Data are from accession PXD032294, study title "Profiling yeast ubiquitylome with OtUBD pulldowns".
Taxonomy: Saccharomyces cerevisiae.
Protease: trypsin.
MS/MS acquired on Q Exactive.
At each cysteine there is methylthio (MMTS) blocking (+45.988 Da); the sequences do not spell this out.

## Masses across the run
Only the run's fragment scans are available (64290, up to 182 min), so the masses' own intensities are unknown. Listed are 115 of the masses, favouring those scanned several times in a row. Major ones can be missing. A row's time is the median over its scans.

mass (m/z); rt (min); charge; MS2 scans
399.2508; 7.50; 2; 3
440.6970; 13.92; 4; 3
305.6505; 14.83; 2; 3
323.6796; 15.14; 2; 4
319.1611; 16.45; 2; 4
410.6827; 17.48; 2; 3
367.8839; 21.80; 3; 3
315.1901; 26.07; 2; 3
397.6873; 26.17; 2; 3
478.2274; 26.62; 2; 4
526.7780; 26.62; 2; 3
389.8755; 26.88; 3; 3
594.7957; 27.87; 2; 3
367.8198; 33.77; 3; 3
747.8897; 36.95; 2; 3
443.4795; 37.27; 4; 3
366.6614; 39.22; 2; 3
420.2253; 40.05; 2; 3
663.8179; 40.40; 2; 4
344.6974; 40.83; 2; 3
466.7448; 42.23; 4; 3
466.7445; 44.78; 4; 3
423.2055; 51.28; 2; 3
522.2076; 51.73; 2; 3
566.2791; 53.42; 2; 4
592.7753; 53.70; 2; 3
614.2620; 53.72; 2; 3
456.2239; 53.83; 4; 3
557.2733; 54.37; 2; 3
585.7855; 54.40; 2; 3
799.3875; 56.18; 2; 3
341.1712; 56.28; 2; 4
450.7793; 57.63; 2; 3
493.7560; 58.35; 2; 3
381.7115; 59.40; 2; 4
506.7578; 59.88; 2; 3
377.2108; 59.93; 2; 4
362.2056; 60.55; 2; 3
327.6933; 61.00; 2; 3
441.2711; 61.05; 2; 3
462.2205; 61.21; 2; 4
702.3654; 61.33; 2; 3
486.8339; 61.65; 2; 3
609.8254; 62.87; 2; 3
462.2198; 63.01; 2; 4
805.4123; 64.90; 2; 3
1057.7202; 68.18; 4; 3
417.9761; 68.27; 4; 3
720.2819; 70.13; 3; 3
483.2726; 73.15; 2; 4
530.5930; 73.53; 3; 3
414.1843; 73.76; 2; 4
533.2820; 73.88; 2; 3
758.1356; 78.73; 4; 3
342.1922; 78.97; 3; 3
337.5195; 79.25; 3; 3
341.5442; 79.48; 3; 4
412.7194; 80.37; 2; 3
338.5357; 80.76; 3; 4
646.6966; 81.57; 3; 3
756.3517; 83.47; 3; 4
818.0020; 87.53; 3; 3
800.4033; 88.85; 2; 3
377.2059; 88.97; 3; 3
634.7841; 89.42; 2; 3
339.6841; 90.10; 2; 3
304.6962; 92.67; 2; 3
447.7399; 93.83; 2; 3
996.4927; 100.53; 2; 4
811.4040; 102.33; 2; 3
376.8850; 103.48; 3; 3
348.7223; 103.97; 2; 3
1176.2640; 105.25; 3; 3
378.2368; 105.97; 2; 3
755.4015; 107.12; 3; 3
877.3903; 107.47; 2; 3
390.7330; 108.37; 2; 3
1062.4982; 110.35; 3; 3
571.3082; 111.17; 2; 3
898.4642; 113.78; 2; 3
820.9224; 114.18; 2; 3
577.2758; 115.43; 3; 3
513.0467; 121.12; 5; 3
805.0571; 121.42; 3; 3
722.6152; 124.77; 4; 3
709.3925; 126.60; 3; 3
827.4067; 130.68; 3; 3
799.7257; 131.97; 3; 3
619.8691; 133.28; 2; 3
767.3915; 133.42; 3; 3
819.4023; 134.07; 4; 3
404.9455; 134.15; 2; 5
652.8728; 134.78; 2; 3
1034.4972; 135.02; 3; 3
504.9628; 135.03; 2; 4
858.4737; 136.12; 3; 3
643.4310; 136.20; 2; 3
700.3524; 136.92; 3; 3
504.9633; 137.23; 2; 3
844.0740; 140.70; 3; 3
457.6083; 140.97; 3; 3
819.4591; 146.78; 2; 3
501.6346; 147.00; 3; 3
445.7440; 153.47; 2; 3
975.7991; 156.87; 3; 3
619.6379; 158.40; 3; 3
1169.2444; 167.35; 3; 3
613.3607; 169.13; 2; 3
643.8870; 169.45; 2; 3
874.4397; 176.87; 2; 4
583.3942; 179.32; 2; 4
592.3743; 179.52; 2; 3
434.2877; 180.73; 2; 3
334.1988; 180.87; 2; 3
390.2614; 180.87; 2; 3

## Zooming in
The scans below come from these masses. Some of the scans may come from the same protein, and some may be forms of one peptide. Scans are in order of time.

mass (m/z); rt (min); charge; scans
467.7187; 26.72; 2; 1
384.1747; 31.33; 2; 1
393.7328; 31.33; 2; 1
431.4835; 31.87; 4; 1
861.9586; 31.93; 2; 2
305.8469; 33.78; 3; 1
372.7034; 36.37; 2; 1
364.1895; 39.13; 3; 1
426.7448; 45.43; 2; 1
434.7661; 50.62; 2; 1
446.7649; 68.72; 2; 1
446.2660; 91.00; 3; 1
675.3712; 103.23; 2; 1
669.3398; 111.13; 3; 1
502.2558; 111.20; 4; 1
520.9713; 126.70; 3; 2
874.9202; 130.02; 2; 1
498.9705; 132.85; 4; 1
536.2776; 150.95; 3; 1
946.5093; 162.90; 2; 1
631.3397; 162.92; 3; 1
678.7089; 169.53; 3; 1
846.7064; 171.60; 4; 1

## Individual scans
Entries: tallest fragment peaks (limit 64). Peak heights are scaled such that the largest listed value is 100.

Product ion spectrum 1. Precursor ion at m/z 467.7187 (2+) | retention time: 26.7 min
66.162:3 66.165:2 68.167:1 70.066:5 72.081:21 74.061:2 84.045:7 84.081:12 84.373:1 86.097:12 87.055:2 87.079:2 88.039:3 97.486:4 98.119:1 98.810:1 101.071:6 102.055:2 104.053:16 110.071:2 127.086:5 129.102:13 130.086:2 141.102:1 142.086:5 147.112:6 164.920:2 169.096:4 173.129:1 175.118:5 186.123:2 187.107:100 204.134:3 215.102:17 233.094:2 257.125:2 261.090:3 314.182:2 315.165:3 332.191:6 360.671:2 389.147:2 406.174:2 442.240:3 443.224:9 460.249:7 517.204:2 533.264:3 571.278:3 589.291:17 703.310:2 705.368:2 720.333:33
Peak annotations: a2 187.107, y6 720.333, immonium V 72.081, y5 589.291, b2 215.102, immonium M 104.053, y1-18 129.102, immonium K-17 84.081, y4-17 443.224, y4 460.249, immonium E-18 84.045, y1 147.112, immonium Q 101.071, y3 332.191, a1 88.039, y5-18 571.278, y2 204.134, int. ME 261.090, y3-17 315.165, y4-18 442.240, y3-18 314.182, int. MEQ 389.147, y1-17 130.086, int. MEQQ 517.204, int. ME-28 233.094, y6^2 360.671, y2-18 186.123, immonium E 102.055, int. QQ 257.125, y6-17 703.310
Interpretation: DVMEQQGK (0.99)
Source protein: Threonine--tRNA ligase, cytoplasmic (THS1, P04801)

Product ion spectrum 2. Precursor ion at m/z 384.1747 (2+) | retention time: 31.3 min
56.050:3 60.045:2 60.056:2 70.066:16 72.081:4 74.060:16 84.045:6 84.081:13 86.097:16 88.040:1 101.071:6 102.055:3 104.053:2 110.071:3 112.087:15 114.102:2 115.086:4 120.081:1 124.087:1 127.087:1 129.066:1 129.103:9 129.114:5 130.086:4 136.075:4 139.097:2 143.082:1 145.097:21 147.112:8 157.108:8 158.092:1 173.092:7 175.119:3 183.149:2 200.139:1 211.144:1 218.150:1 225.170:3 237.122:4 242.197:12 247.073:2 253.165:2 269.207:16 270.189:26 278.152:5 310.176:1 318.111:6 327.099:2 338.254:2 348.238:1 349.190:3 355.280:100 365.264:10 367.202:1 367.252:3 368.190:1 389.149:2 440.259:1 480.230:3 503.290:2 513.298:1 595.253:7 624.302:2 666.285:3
Peak annotations: a2 145.097, a1 74.060, immonium K-17 84.081, y1-18 129.103, y1 147.112, b2 173.092, y5 595.253, y2 278.152, y1-17 130.086, y3 349.190, y4 480.230, immonium M 104.053, immonium D 88.040
Interpretation: TADMAMK (0.99)
Source protein: C-22 sterol desaturase ERG5 (ERG5, P54781)

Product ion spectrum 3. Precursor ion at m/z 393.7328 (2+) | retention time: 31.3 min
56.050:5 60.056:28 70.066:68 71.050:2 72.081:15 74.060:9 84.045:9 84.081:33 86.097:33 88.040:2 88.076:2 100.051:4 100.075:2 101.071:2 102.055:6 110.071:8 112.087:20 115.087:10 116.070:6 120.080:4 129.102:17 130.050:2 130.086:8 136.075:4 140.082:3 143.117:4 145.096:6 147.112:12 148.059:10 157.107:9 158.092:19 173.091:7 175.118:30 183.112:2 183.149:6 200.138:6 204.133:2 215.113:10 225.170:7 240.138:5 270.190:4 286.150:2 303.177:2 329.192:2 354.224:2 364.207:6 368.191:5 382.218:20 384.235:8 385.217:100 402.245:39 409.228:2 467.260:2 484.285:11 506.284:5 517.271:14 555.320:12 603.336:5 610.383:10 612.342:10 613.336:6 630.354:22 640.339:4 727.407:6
Peak annotations: b3 385.217, y4 402.245, immonium L/I 86.097, y1 175.118, y6 630.354, immonium R-17 112.087, y1-17 158.092, immonium V 72.081, y5 517.271, b5 555.320, b4 484.285, b6 612.342, y2-17 215.113, y1-18 157.107, y4-18 384.235, b3-17 368.191, b2 270.190, y3 303.177, b4-17 467.260, immonium D 88.040, y3-17 286.150
Interpretation: RLDVAGR (0.99)
Source protein: Actin-related protein 2 (ARP2, P32381)

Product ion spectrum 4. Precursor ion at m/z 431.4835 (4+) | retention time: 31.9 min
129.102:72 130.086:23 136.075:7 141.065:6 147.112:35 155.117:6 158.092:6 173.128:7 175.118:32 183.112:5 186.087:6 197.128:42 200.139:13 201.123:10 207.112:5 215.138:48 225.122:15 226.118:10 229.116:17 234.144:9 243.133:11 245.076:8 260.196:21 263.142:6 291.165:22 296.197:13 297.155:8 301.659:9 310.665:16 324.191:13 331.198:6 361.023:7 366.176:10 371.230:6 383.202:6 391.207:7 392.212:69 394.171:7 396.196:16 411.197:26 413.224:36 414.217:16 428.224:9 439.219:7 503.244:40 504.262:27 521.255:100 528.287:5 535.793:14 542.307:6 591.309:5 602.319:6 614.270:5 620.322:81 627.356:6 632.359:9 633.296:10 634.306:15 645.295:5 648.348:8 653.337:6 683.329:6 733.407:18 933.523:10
Peak annotations: y1-18 129.102, y1 147.112, y4 504.262, b4-17 411.197, y1-17 130.086, y2 260.196, y6 733.407, y9^2 535.793, b2 200.139, y8 933.523, y5 632.359, b4 428.224, y11^2 648.348, b3-17 297.155, b8^2 439.219, b6 653.337, b5^2 263.142, y3-18 371.230, b2-17 183.112, y10-17^2 591.309
Interpretation: KANNPQHSITKDEIK (0.99)
Source protein: NADPH dehydrogenase 2 (OYE2, Q03558)

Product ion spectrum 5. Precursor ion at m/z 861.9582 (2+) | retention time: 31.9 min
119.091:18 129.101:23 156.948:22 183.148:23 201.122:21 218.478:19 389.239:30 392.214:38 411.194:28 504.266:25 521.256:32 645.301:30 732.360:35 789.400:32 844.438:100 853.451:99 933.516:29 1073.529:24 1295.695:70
Peak annotations: precursor-17^2 853.451, y11 1295.695, b13^2 732.360, y14-17^2 789.400, y3 389.239, y8 933.516, b4-17 411.194, y4 504.266, y1-18 129.101, int. SI 201.122
Interpretation: KANNPQHSITKDEIK (0.90)
Source protein: NADPH dehydrogenase 2 (OYE2, Q03558)

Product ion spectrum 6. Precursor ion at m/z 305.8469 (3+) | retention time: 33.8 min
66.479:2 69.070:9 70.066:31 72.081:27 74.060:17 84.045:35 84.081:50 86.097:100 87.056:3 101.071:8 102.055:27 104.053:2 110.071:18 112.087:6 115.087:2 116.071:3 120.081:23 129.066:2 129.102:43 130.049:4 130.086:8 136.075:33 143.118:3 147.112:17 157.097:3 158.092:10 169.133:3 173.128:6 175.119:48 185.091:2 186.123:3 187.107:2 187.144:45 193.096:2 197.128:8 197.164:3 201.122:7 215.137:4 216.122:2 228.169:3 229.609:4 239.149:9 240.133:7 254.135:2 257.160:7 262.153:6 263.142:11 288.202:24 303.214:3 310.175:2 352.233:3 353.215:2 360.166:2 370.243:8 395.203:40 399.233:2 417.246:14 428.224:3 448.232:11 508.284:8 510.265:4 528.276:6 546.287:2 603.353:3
Peak annotations: immonium L/I 86.097, immonium K-17 84.081, y1 175.119, immonium E-18 84.045, immonium E 102.055, y2 288.202, b2-18^2 120.081, y3 417.246, y1-17 158.092, b2-18 239.149, immonium Q 101.071, b3 370.243, b2-17 240.133, b2 257.160, y4-18 528.276, immonium R-17 112.087, b3-18 352.233, b3-17 353.215, y3-18 399.233, y4 546.287
Interpretation: KQLEEIR (0.99)
Source protein: 26S proteasome regulatory subunit 4 homolog (RPT2, P40327)

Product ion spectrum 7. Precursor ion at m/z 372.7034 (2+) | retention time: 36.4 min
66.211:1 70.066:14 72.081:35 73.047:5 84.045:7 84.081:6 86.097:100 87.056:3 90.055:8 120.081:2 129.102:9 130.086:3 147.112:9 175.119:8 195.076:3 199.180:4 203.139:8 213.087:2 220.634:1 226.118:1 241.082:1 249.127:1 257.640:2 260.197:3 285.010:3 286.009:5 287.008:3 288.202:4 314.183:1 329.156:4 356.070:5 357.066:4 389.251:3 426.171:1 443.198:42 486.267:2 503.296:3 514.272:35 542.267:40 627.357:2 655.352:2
Peak annotations: immonium L/I 86.097, b4 443.198, b5 542.267, immonium V 72.081, a5 514.272, y1 90.055, y2 203.139, b3 329.156, immonium N 87.056, b6 655.352, a6 627.357, b4-17 426.171
Interpretation: RGDNVLA (0.95)
Source protein: Threonine--tRNA ligase, cytoplasmic (THS1, P04801)

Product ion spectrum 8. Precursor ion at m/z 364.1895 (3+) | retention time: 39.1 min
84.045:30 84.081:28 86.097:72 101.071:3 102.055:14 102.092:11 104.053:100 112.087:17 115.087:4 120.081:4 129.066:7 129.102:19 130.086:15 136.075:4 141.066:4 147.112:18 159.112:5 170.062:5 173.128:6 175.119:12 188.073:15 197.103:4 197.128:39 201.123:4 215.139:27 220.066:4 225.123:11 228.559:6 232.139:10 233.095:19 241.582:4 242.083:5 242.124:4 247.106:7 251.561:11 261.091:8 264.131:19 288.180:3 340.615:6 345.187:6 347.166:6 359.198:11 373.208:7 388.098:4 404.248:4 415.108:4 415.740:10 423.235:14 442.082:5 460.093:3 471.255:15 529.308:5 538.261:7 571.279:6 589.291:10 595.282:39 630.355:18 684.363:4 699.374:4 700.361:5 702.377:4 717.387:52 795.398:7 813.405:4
Peak annotations: immonium M 104.053, immonium L/I 86.097, y6 717.387, immonium E-18 84.045, immonium K-17 84.081, y1-18 129.102, a2 233.095, y1 147.112, y5 630.355, immonium R-17 112.087, y1-17 130.086, y8-18^2 471.255, immonium E 102.055, y6^2 359.198, y7^2 415.740, b2 261.091, y3 373.208, int. LS-28 173.128, int. STR 345.187, y4 529.308, y6-17 700.361, y6-18 699.374, int. LS 201.123
Interpretation: MELSTRPEK (0.99)
Source protein: Threonine--tRNA ligase, cytoplasmic (THS1, P04801)

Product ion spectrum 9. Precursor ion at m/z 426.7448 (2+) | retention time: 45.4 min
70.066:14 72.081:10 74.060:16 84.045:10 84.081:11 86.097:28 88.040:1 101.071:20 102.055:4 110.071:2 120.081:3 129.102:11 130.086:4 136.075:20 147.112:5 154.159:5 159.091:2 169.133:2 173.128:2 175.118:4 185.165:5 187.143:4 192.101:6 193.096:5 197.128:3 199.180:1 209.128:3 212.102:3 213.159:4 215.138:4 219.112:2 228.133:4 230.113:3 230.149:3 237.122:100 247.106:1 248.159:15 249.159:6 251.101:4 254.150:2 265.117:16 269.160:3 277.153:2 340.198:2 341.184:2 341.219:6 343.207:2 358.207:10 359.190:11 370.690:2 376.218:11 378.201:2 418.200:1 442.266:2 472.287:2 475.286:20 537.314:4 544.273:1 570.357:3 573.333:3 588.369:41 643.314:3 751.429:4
Peak annotations: a2 237.122, y5 588.369, immonium L/I 86.097, immonium Y 136.075, y4 475.286, immonium Q 101.071, b2 265.117, a1 74.060, y2 248.159, y3-17 359.190, immonium K-17 84.081, y3 376.218, y1-18 129.102, y3-18 358.207, immonium V 72.081, immonium Q-17 84.045, int. LVQ 341.219, int. YL-28 249.159, int. LV-28 185.165, y1 147.112, int. VQ 228.133, y6 751.429, y1-17 130.086, int. LV 213.159, y5-18 570.357, int. QT 230.113, int. QT-18 212.102, y2-18 230.149, int. YL 277.153, int. LVQT 442.266, b3 378.201, b2-18 247.106
Interpretation: TYLVQTK (0.99)
Source protein: Threonine--tRNA ligase, cytoplasmic (THS1, P04801)

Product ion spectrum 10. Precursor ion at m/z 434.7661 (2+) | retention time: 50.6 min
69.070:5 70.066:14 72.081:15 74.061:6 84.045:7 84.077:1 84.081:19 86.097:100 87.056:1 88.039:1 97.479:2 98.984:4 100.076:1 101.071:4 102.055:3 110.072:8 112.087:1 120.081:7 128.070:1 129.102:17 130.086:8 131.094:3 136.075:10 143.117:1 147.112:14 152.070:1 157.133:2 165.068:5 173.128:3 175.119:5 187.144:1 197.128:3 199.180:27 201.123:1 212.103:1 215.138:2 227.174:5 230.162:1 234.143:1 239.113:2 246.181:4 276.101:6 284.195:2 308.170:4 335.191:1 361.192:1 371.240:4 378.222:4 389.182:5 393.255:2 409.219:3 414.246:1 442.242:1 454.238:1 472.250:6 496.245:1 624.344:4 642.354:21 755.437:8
Peak annotations: immonium L/I 86.097, a2 199.180, y6 642.354, immonium K-17 84.081, y1-18 129.102, y1 147.112, y7 755.437, immonium H 110.072, y1-17 130.086, y4 472.250, immonium T 74.061, b2 227.174, int. GIH 308.170, y6-18 624.344, y7^2 378.222, int. GIHT 409.219, int. HT 239.113, b3 284.195, y3 335.191, y4-18 454.238, y2 234.143
Interpretation: ILGIHTSK (0.99)
Source protein: 26S proteasome regulatory subunit 4 homolog (RPT2, P40327)

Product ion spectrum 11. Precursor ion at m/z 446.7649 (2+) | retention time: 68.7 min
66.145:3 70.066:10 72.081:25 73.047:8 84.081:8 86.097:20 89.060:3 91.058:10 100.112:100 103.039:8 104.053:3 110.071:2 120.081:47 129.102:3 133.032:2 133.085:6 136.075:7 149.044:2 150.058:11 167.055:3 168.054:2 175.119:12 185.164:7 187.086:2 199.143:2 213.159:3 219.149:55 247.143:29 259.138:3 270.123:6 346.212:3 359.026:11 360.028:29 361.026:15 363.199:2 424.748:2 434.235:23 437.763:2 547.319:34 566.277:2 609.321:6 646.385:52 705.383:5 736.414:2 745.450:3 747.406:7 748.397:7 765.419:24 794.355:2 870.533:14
Peak annotations: a2 219.149, y6 646.385, immonium F 120.081, y5 547.319, b2 247.143, immonium V 72.081, y4 434.235, immonium L/I 86.097, y1 175.119, int. VI-28 185.164, b3 346.212, y7 745.450, int. VI 213.159, y2-17 259.138, y3 363.199, precursor-18^2 437.763, int. VV 199.143
Interpretation: FVVIASTR (0.99)
Source protein: C-22 sterol desaturase ERG5 (ERG5, P54781)

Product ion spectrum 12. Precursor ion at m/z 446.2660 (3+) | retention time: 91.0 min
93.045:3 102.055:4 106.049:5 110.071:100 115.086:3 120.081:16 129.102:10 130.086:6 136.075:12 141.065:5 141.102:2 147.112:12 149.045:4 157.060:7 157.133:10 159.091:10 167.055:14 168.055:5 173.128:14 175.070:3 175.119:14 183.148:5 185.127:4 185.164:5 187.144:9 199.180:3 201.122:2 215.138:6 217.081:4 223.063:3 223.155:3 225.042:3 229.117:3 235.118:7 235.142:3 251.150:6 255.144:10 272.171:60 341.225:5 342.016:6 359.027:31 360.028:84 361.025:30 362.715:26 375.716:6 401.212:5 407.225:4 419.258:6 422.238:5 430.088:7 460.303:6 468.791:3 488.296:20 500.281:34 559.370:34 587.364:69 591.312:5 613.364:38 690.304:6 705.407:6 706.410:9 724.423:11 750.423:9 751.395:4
Peak annotations: immonium H 110.071, b5 587.364, y2 272.171, y5 613.364, y4 500.281, a5 559.370, b6^2 362.715, b4 488.296, immonium F 120.081, y1 175.119, b6 724.423, int. LA-28 157.133, y2-17 255.144, y6 750.423, b6-18 706.410, b7^2 419.258, y6^2 375.716, int. HL 251.150, a4 460.303, b3 341.225, y3 401.212, int. LA 185.127, immonium E 102.055, int. VE 229.117, int. HL-28 223.155, b8^2 468.791, int. VE-28 201.122
Interpretation: RLAFVHLVEPR (0.99)
Source protein: NADPH dehydrogenase 2 (OYE2, Q03558) (or a close relative)

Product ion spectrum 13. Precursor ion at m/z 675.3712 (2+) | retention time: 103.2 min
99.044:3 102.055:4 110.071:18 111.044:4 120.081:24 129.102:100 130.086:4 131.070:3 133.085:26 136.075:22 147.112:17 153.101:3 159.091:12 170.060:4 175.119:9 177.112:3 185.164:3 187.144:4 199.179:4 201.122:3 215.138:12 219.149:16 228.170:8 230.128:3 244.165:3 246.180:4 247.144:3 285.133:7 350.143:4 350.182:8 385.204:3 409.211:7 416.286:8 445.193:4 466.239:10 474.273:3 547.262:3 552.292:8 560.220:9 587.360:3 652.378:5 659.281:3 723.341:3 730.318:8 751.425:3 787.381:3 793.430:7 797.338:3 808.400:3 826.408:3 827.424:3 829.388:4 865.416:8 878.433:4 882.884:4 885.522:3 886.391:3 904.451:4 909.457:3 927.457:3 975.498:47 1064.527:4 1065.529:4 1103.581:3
Peak annotations: y1-18 129.102, y9 975.498, immonium F 120.081, y1 147.112, a2 219.149, int. PCVVD 560.220, y10^2 552.292, y4 416.286, y2-18 228.170, y1-17 130.086, y8 878.433, int. PCVV 445.193, y2 246.180, y10 1103.581, b2 247.144, int. VDVA 385.204
Interpretation: FVKPCVVDVAVK (0.99)
Source protein: C-22 sterol desaturase ERG5 (ERG5, P54781)

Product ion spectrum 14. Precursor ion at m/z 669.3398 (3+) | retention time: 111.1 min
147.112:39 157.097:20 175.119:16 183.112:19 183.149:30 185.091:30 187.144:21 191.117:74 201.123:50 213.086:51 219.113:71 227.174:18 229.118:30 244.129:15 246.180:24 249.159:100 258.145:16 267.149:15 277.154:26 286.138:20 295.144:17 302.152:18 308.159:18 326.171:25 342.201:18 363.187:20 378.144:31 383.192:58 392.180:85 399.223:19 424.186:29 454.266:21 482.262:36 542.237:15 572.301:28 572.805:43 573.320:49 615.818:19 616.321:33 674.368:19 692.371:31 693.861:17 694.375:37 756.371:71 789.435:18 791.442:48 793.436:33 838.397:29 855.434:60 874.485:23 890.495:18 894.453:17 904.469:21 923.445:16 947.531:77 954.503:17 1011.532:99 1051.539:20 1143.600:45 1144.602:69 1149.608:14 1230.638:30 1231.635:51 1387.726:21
Peak annotations: y9 1011.532, a2 191.117, y13^2 756.371, b2 219.113, y5 573.320, y1 147.112, y8 874.485, y3 363.187, int. TVTP 399.223, y6 674.368, y15^2 894.453, y2-18 258.145
Interpretation: FALYTDFHHTVTPLSEK (0.99)
Source protein: C-22 sterol desaturase ERG5 (ERG5, P54781)
Probable co-eluting peptide: GMLLNDPYLSSK (2+), giving b3 302.152, y6 694.375, y8 923.445, y10 1149.608

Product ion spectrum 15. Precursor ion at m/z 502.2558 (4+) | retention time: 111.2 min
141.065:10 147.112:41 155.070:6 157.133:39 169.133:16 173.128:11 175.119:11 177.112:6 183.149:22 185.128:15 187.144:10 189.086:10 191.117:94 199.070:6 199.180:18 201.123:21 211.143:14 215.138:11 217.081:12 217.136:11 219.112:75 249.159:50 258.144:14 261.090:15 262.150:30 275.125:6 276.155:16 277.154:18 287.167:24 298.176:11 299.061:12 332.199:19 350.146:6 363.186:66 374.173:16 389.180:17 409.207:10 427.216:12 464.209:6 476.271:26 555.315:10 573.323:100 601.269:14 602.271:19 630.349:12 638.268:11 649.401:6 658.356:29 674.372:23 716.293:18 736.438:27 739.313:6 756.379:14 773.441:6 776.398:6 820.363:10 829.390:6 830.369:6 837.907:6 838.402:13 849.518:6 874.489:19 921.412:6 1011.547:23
The same neutral mass as scan 14, at another charge and at about the same time. Shared peaks include scan 14's b2, y1, y3, y5, y6, y8, y9 and y13^2.
Peak annotations: y5 573.323, a2 191.117, b2 219.112, y3 363.186, int. LY-28 249.159, y1 147.112, int. AL-28 157.133, y4 476.271, y5^2 287.167, y6 674.372, y9 1011.547, int. PL-28 183.149, int. TV 201.123, b3 332.199, y8 874.489, int. LY 277.154, y2 276.155, int. AL 185.128, y13^2 756.379, int. PL 211.143, y2-18 258.144, int. TD 217.081, int. PLSE 427.216, int. VTP 298.176, int. TV-28 173.128, y5-18 555.315, int. TD-28 189.086, int. TD-18 199.070, int. HH 275.125, y7 773.441, y14-17^2 829.390, y14^2 837.907
Interpretation: FALYTDFHHTVTPLSEK (0.99)
Source protein: C-22 sterol desaturase ERG5 (ERG5, P54781)

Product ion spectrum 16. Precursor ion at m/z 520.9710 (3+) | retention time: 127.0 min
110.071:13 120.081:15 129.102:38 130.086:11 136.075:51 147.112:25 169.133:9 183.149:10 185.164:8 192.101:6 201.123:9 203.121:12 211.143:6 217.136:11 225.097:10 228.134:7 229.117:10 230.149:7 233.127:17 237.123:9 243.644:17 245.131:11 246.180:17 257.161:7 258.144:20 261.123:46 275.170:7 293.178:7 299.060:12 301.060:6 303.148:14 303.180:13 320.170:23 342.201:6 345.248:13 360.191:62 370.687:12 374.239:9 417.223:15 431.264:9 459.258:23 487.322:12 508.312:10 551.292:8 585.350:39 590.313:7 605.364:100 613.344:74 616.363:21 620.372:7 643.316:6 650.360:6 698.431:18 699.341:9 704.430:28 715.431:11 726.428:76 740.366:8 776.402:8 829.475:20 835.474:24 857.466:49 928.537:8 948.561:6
Peak annotations: y5 605.364, b6 726.428, b5 613.344, int. VPY 360.191, immonium Y 136.075, b7 857.466, int. PY 261.123, a5 585.350, y1-18 129.102, y6 704.430, y1 147.112, y7 835.474, int. VPYV 459.258, b2 320.170, a7 829.475, a6 698.431, int. PY-28 233.127, y2 246.180, b3 417.223, b2-17 303.148, y3 345.248, int. LM 245.131, int. LM-28 217.136, y1-17 130.086, y4 508.312, y8 948.561
Interpretation: YRPPVLMVPYVVK (0.99)
Source protein: C-22 sterol desaturase ERG5 (ERG5, P54781)

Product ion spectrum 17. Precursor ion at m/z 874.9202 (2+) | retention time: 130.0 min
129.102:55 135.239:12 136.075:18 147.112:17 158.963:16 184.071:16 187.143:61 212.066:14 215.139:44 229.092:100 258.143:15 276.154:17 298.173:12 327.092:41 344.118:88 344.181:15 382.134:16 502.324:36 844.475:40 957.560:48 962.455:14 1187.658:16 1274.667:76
Peak annotations: b2 229.092, b3 344.118, y11 1274.667, y1-18 129.102, y8 957.560, b3-17 327.092, y7 844.475, y4 502.324, y2 276.154, y1 147.112, y10 1187.658, y2-18 258.143, int. TEL 344.181, b2-17 212.066
Interpretation: NNDMSTELNLDLIEK (0.99)
Source protein: C-22 sterol desaturase ERG5 (ERG5, P54781)

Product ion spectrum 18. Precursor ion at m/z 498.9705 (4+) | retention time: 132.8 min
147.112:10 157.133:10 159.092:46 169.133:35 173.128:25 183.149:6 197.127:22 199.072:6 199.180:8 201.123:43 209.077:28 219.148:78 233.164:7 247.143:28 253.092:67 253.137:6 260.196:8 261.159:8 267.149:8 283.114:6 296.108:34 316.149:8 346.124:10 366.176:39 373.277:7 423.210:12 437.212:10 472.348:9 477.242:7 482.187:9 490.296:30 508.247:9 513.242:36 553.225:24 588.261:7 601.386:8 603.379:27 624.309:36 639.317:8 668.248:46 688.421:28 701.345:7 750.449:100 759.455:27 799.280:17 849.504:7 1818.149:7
Peak annotations: b2 253.092, y5 668.248, immonium W 159.092, b3 366.176, y2 296.108, y4 553.225, b4 437.212, y1 147.112, int. PVC 346.124, y3 482.187, b5 508.247
Interpretation: DHIAAGGKPVCVMDAWCK (0.99)
Source protein: C-22 sterol desaturase ERG5 (ERG5, P54781)

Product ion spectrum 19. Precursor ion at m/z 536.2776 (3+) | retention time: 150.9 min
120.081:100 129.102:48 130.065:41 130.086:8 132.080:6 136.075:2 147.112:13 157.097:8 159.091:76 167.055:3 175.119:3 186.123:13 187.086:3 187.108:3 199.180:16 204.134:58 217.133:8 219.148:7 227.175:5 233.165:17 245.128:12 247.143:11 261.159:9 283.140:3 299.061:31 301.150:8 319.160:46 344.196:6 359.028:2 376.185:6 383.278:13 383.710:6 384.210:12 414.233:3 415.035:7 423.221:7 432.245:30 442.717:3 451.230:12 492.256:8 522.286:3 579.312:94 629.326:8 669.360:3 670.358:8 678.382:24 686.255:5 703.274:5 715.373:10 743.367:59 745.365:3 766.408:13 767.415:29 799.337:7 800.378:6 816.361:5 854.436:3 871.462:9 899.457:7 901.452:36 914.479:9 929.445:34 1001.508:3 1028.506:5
Peak annotations: immonium F 120.081, y5 579.312, immonium W 159.091, b6 743.367, y2 204.134, y1-18 129.102, y3 319.160, a7 901.452, b7 929.445, y4 432.245, y6 678.382, int. FL-28 233.165, a2 199.180, b3 383.278, y1 147.112, y2-18 186.123, int. VF 247.143, a6 715.373, int. FL 261.159, y3-18 301.150, b5 629.326, y1-17 130.086, int. VF-28 219.148, int. FLD 376.185, b8 1028.506, b2 227.175, y2-17 187.108, y4-18 414.233
Interpretation: ILRPCNWVFLDGK (0.99)
Source protein: C-22 sterol desaturase ERG5 (ERG5, P54781)

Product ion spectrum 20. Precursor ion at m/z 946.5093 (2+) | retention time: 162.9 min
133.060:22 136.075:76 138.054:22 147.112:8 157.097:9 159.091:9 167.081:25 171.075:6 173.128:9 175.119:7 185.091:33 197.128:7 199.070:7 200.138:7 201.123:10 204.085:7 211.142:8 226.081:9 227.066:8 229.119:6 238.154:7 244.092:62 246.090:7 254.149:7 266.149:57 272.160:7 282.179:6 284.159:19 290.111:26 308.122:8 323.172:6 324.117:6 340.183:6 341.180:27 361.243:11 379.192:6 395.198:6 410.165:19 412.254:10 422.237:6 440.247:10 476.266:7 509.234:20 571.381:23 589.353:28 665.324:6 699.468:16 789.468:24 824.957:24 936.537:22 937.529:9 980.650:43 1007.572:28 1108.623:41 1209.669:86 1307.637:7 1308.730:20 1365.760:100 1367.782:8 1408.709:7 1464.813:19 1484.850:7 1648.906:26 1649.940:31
Peak annotations: y13 1365.760, y11 1209.669, b2 244.092, int. PSV-18 266.149, y10 1108.623, int. PS 185.091, y9 1007.572, y5 589.353, int. PSVG 341.180, y16 1648.906, int. PS-18 167.081, y16^2 824.957, y7 789.468, y8 936.537, y12 1308.730, b5-18 509.234, y14 1464.813, b4-18 410.165, int. PSV 284.159, y3 361.243, int. PSVGV 440.247, int. VT 201.123, int. VG 157.097, b2-18 226.081, int. VT-28 173.128, y1 147.112, b2-17 227.066, y4 476.266, b3-17 324.117, b7-18 665.324, int. LD 229.119
Interpretation: DQPSVGVTTAFSILDTLK (0.90)
Source protein: C-22 sterol desaturase ERG5 (ERG5, P54781)

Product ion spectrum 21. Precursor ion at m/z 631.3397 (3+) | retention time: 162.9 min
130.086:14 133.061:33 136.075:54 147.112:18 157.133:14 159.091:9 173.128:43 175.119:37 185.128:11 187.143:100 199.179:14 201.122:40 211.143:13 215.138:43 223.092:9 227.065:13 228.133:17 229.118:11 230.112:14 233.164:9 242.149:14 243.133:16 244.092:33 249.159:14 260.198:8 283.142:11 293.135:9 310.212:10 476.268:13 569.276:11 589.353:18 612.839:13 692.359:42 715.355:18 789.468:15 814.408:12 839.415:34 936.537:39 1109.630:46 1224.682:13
Same neutral mass as scan 20, at another charge and at about the same time. Recurring here: scan 20's b2, y1, y4, y5, y7 and y8.
Peak annotations: y8 936.537, b2 244.092, y1 147.112, y5 589.353, y7 789.468, y1-17 130.086, y4 476.268, b2-17 227.065, y2 260.198
Interpretation: DQPSVGVTTAFSILDTLK (0.90)
Source protein: C-22 sterol desaturase ERG5 (ERG5, P54781)

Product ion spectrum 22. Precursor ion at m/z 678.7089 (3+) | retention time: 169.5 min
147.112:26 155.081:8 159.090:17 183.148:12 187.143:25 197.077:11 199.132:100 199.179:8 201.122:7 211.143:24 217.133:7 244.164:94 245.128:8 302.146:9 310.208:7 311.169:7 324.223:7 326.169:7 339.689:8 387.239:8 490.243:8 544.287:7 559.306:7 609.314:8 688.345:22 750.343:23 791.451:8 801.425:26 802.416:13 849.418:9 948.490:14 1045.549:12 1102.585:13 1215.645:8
Peak annotations: y2 244.164, y7 801.425, y1 147.112, int. PI 211.143, y6 688.345, immonium W 159.090, y8 948.490, b6-17 802.416, y10 1102.585, int. PI-28 183.148, y9 1045.549, int. GPF 302.146, y11 1215.645, b4 609.314, int. PF 245.128, int. GP 155.081, int. SL 201.122, y5 559.306, int. FWPI 544.287, int. LDP 326.169, int. PII 324.223, int. PF-28 217.133
Interpretation: FKFWPIIGPFLESLDPK (0.99)
Source protein: C-22 sterol desaturase ERG5 (ERG5, P54781)

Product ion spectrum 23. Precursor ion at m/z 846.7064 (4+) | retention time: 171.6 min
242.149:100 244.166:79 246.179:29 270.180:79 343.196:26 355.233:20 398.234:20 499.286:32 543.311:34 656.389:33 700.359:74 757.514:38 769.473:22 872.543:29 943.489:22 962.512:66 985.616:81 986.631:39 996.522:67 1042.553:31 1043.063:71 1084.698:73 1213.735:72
Peak annotations: nothing assigned
Interpretation: no reliable match

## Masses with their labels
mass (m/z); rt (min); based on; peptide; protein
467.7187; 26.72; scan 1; DVMEQQGK; THS1
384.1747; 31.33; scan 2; TADMAMK; ERG5
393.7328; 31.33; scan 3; RLDVAGR; ARP2
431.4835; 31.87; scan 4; KANNPQHSITKDEIK; OYE2
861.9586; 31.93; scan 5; KANNPQHSITKDEIK; OYE2
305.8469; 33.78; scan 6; KQLEEIR; RPT2
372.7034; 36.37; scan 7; RGDNVLA; THS1
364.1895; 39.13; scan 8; MELSTRPEK; THS1
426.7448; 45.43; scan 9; TYLVQTK; THS1
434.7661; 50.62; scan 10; ILGIHTSK; RPT2
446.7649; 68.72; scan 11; FVVIASTR; ERG5
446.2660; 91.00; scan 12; RLAFVHLVEPR; OYE2 (or a close relative)
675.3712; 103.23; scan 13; FVKPCVVDVAVK; ERG5
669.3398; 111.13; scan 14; FALYTDFHHTVTPLSEK; ERG5
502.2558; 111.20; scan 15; FALYTDFHHTVTPLSEK; ERG5
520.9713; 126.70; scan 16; YRPPVLMVPYVVK; ERG5
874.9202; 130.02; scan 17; NNDMSTELNLDLIEK; ERG5
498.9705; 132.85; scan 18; DHIAAGGKPVCVMDAWCK; ERG5
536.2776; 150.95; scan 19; ILRPCNWVFLDGK; ERG5
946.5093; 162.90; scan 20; DQPSVGVTTAFSILDTLK; ERG5
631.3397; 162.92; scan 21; DQPSVGVTTAFSILDTLK; ERG5
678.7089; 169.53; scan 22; FKFWPIIGPFLESLDPK; ERG5
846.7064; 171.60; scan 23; not assigned; -

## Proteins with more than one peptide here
- Scans 1, 7, 8 and 9: 4 peptides of Threonine--tRNA ligase, cytoplasmic (THS1, P04801). These scans cover residues 243-249, 503-511, 700-707 and 728-734 of its 734 residues.
- Scans 2, 11, 13, 14, 15, 16, 17, 18, 19, 20, 21 and 22: 10 peptides of C-22 sterol desaturase ERG5 (ERG5, P54781). These scans cover residues 24-41, 76-92, 114-121, 133-157, 267-273, 284-301, 371-385, 399-411 and 493-509 of its 538 residues.
- Scans 4, 5 and 12: 2 peptides of NADPH dehydrogenase 2 (OYE2, Q03558). These scans cover residues 154-168 and 282-292 of its 400 residues. 1 of the peptides could also come from a close relative.
- Scans 6 and 10: 2 peptides of 26S proteasome regulatory subunit 4 homolog (RPT2, P40327). These scans cover residues 94-100 and 361-368 of its 437 residues.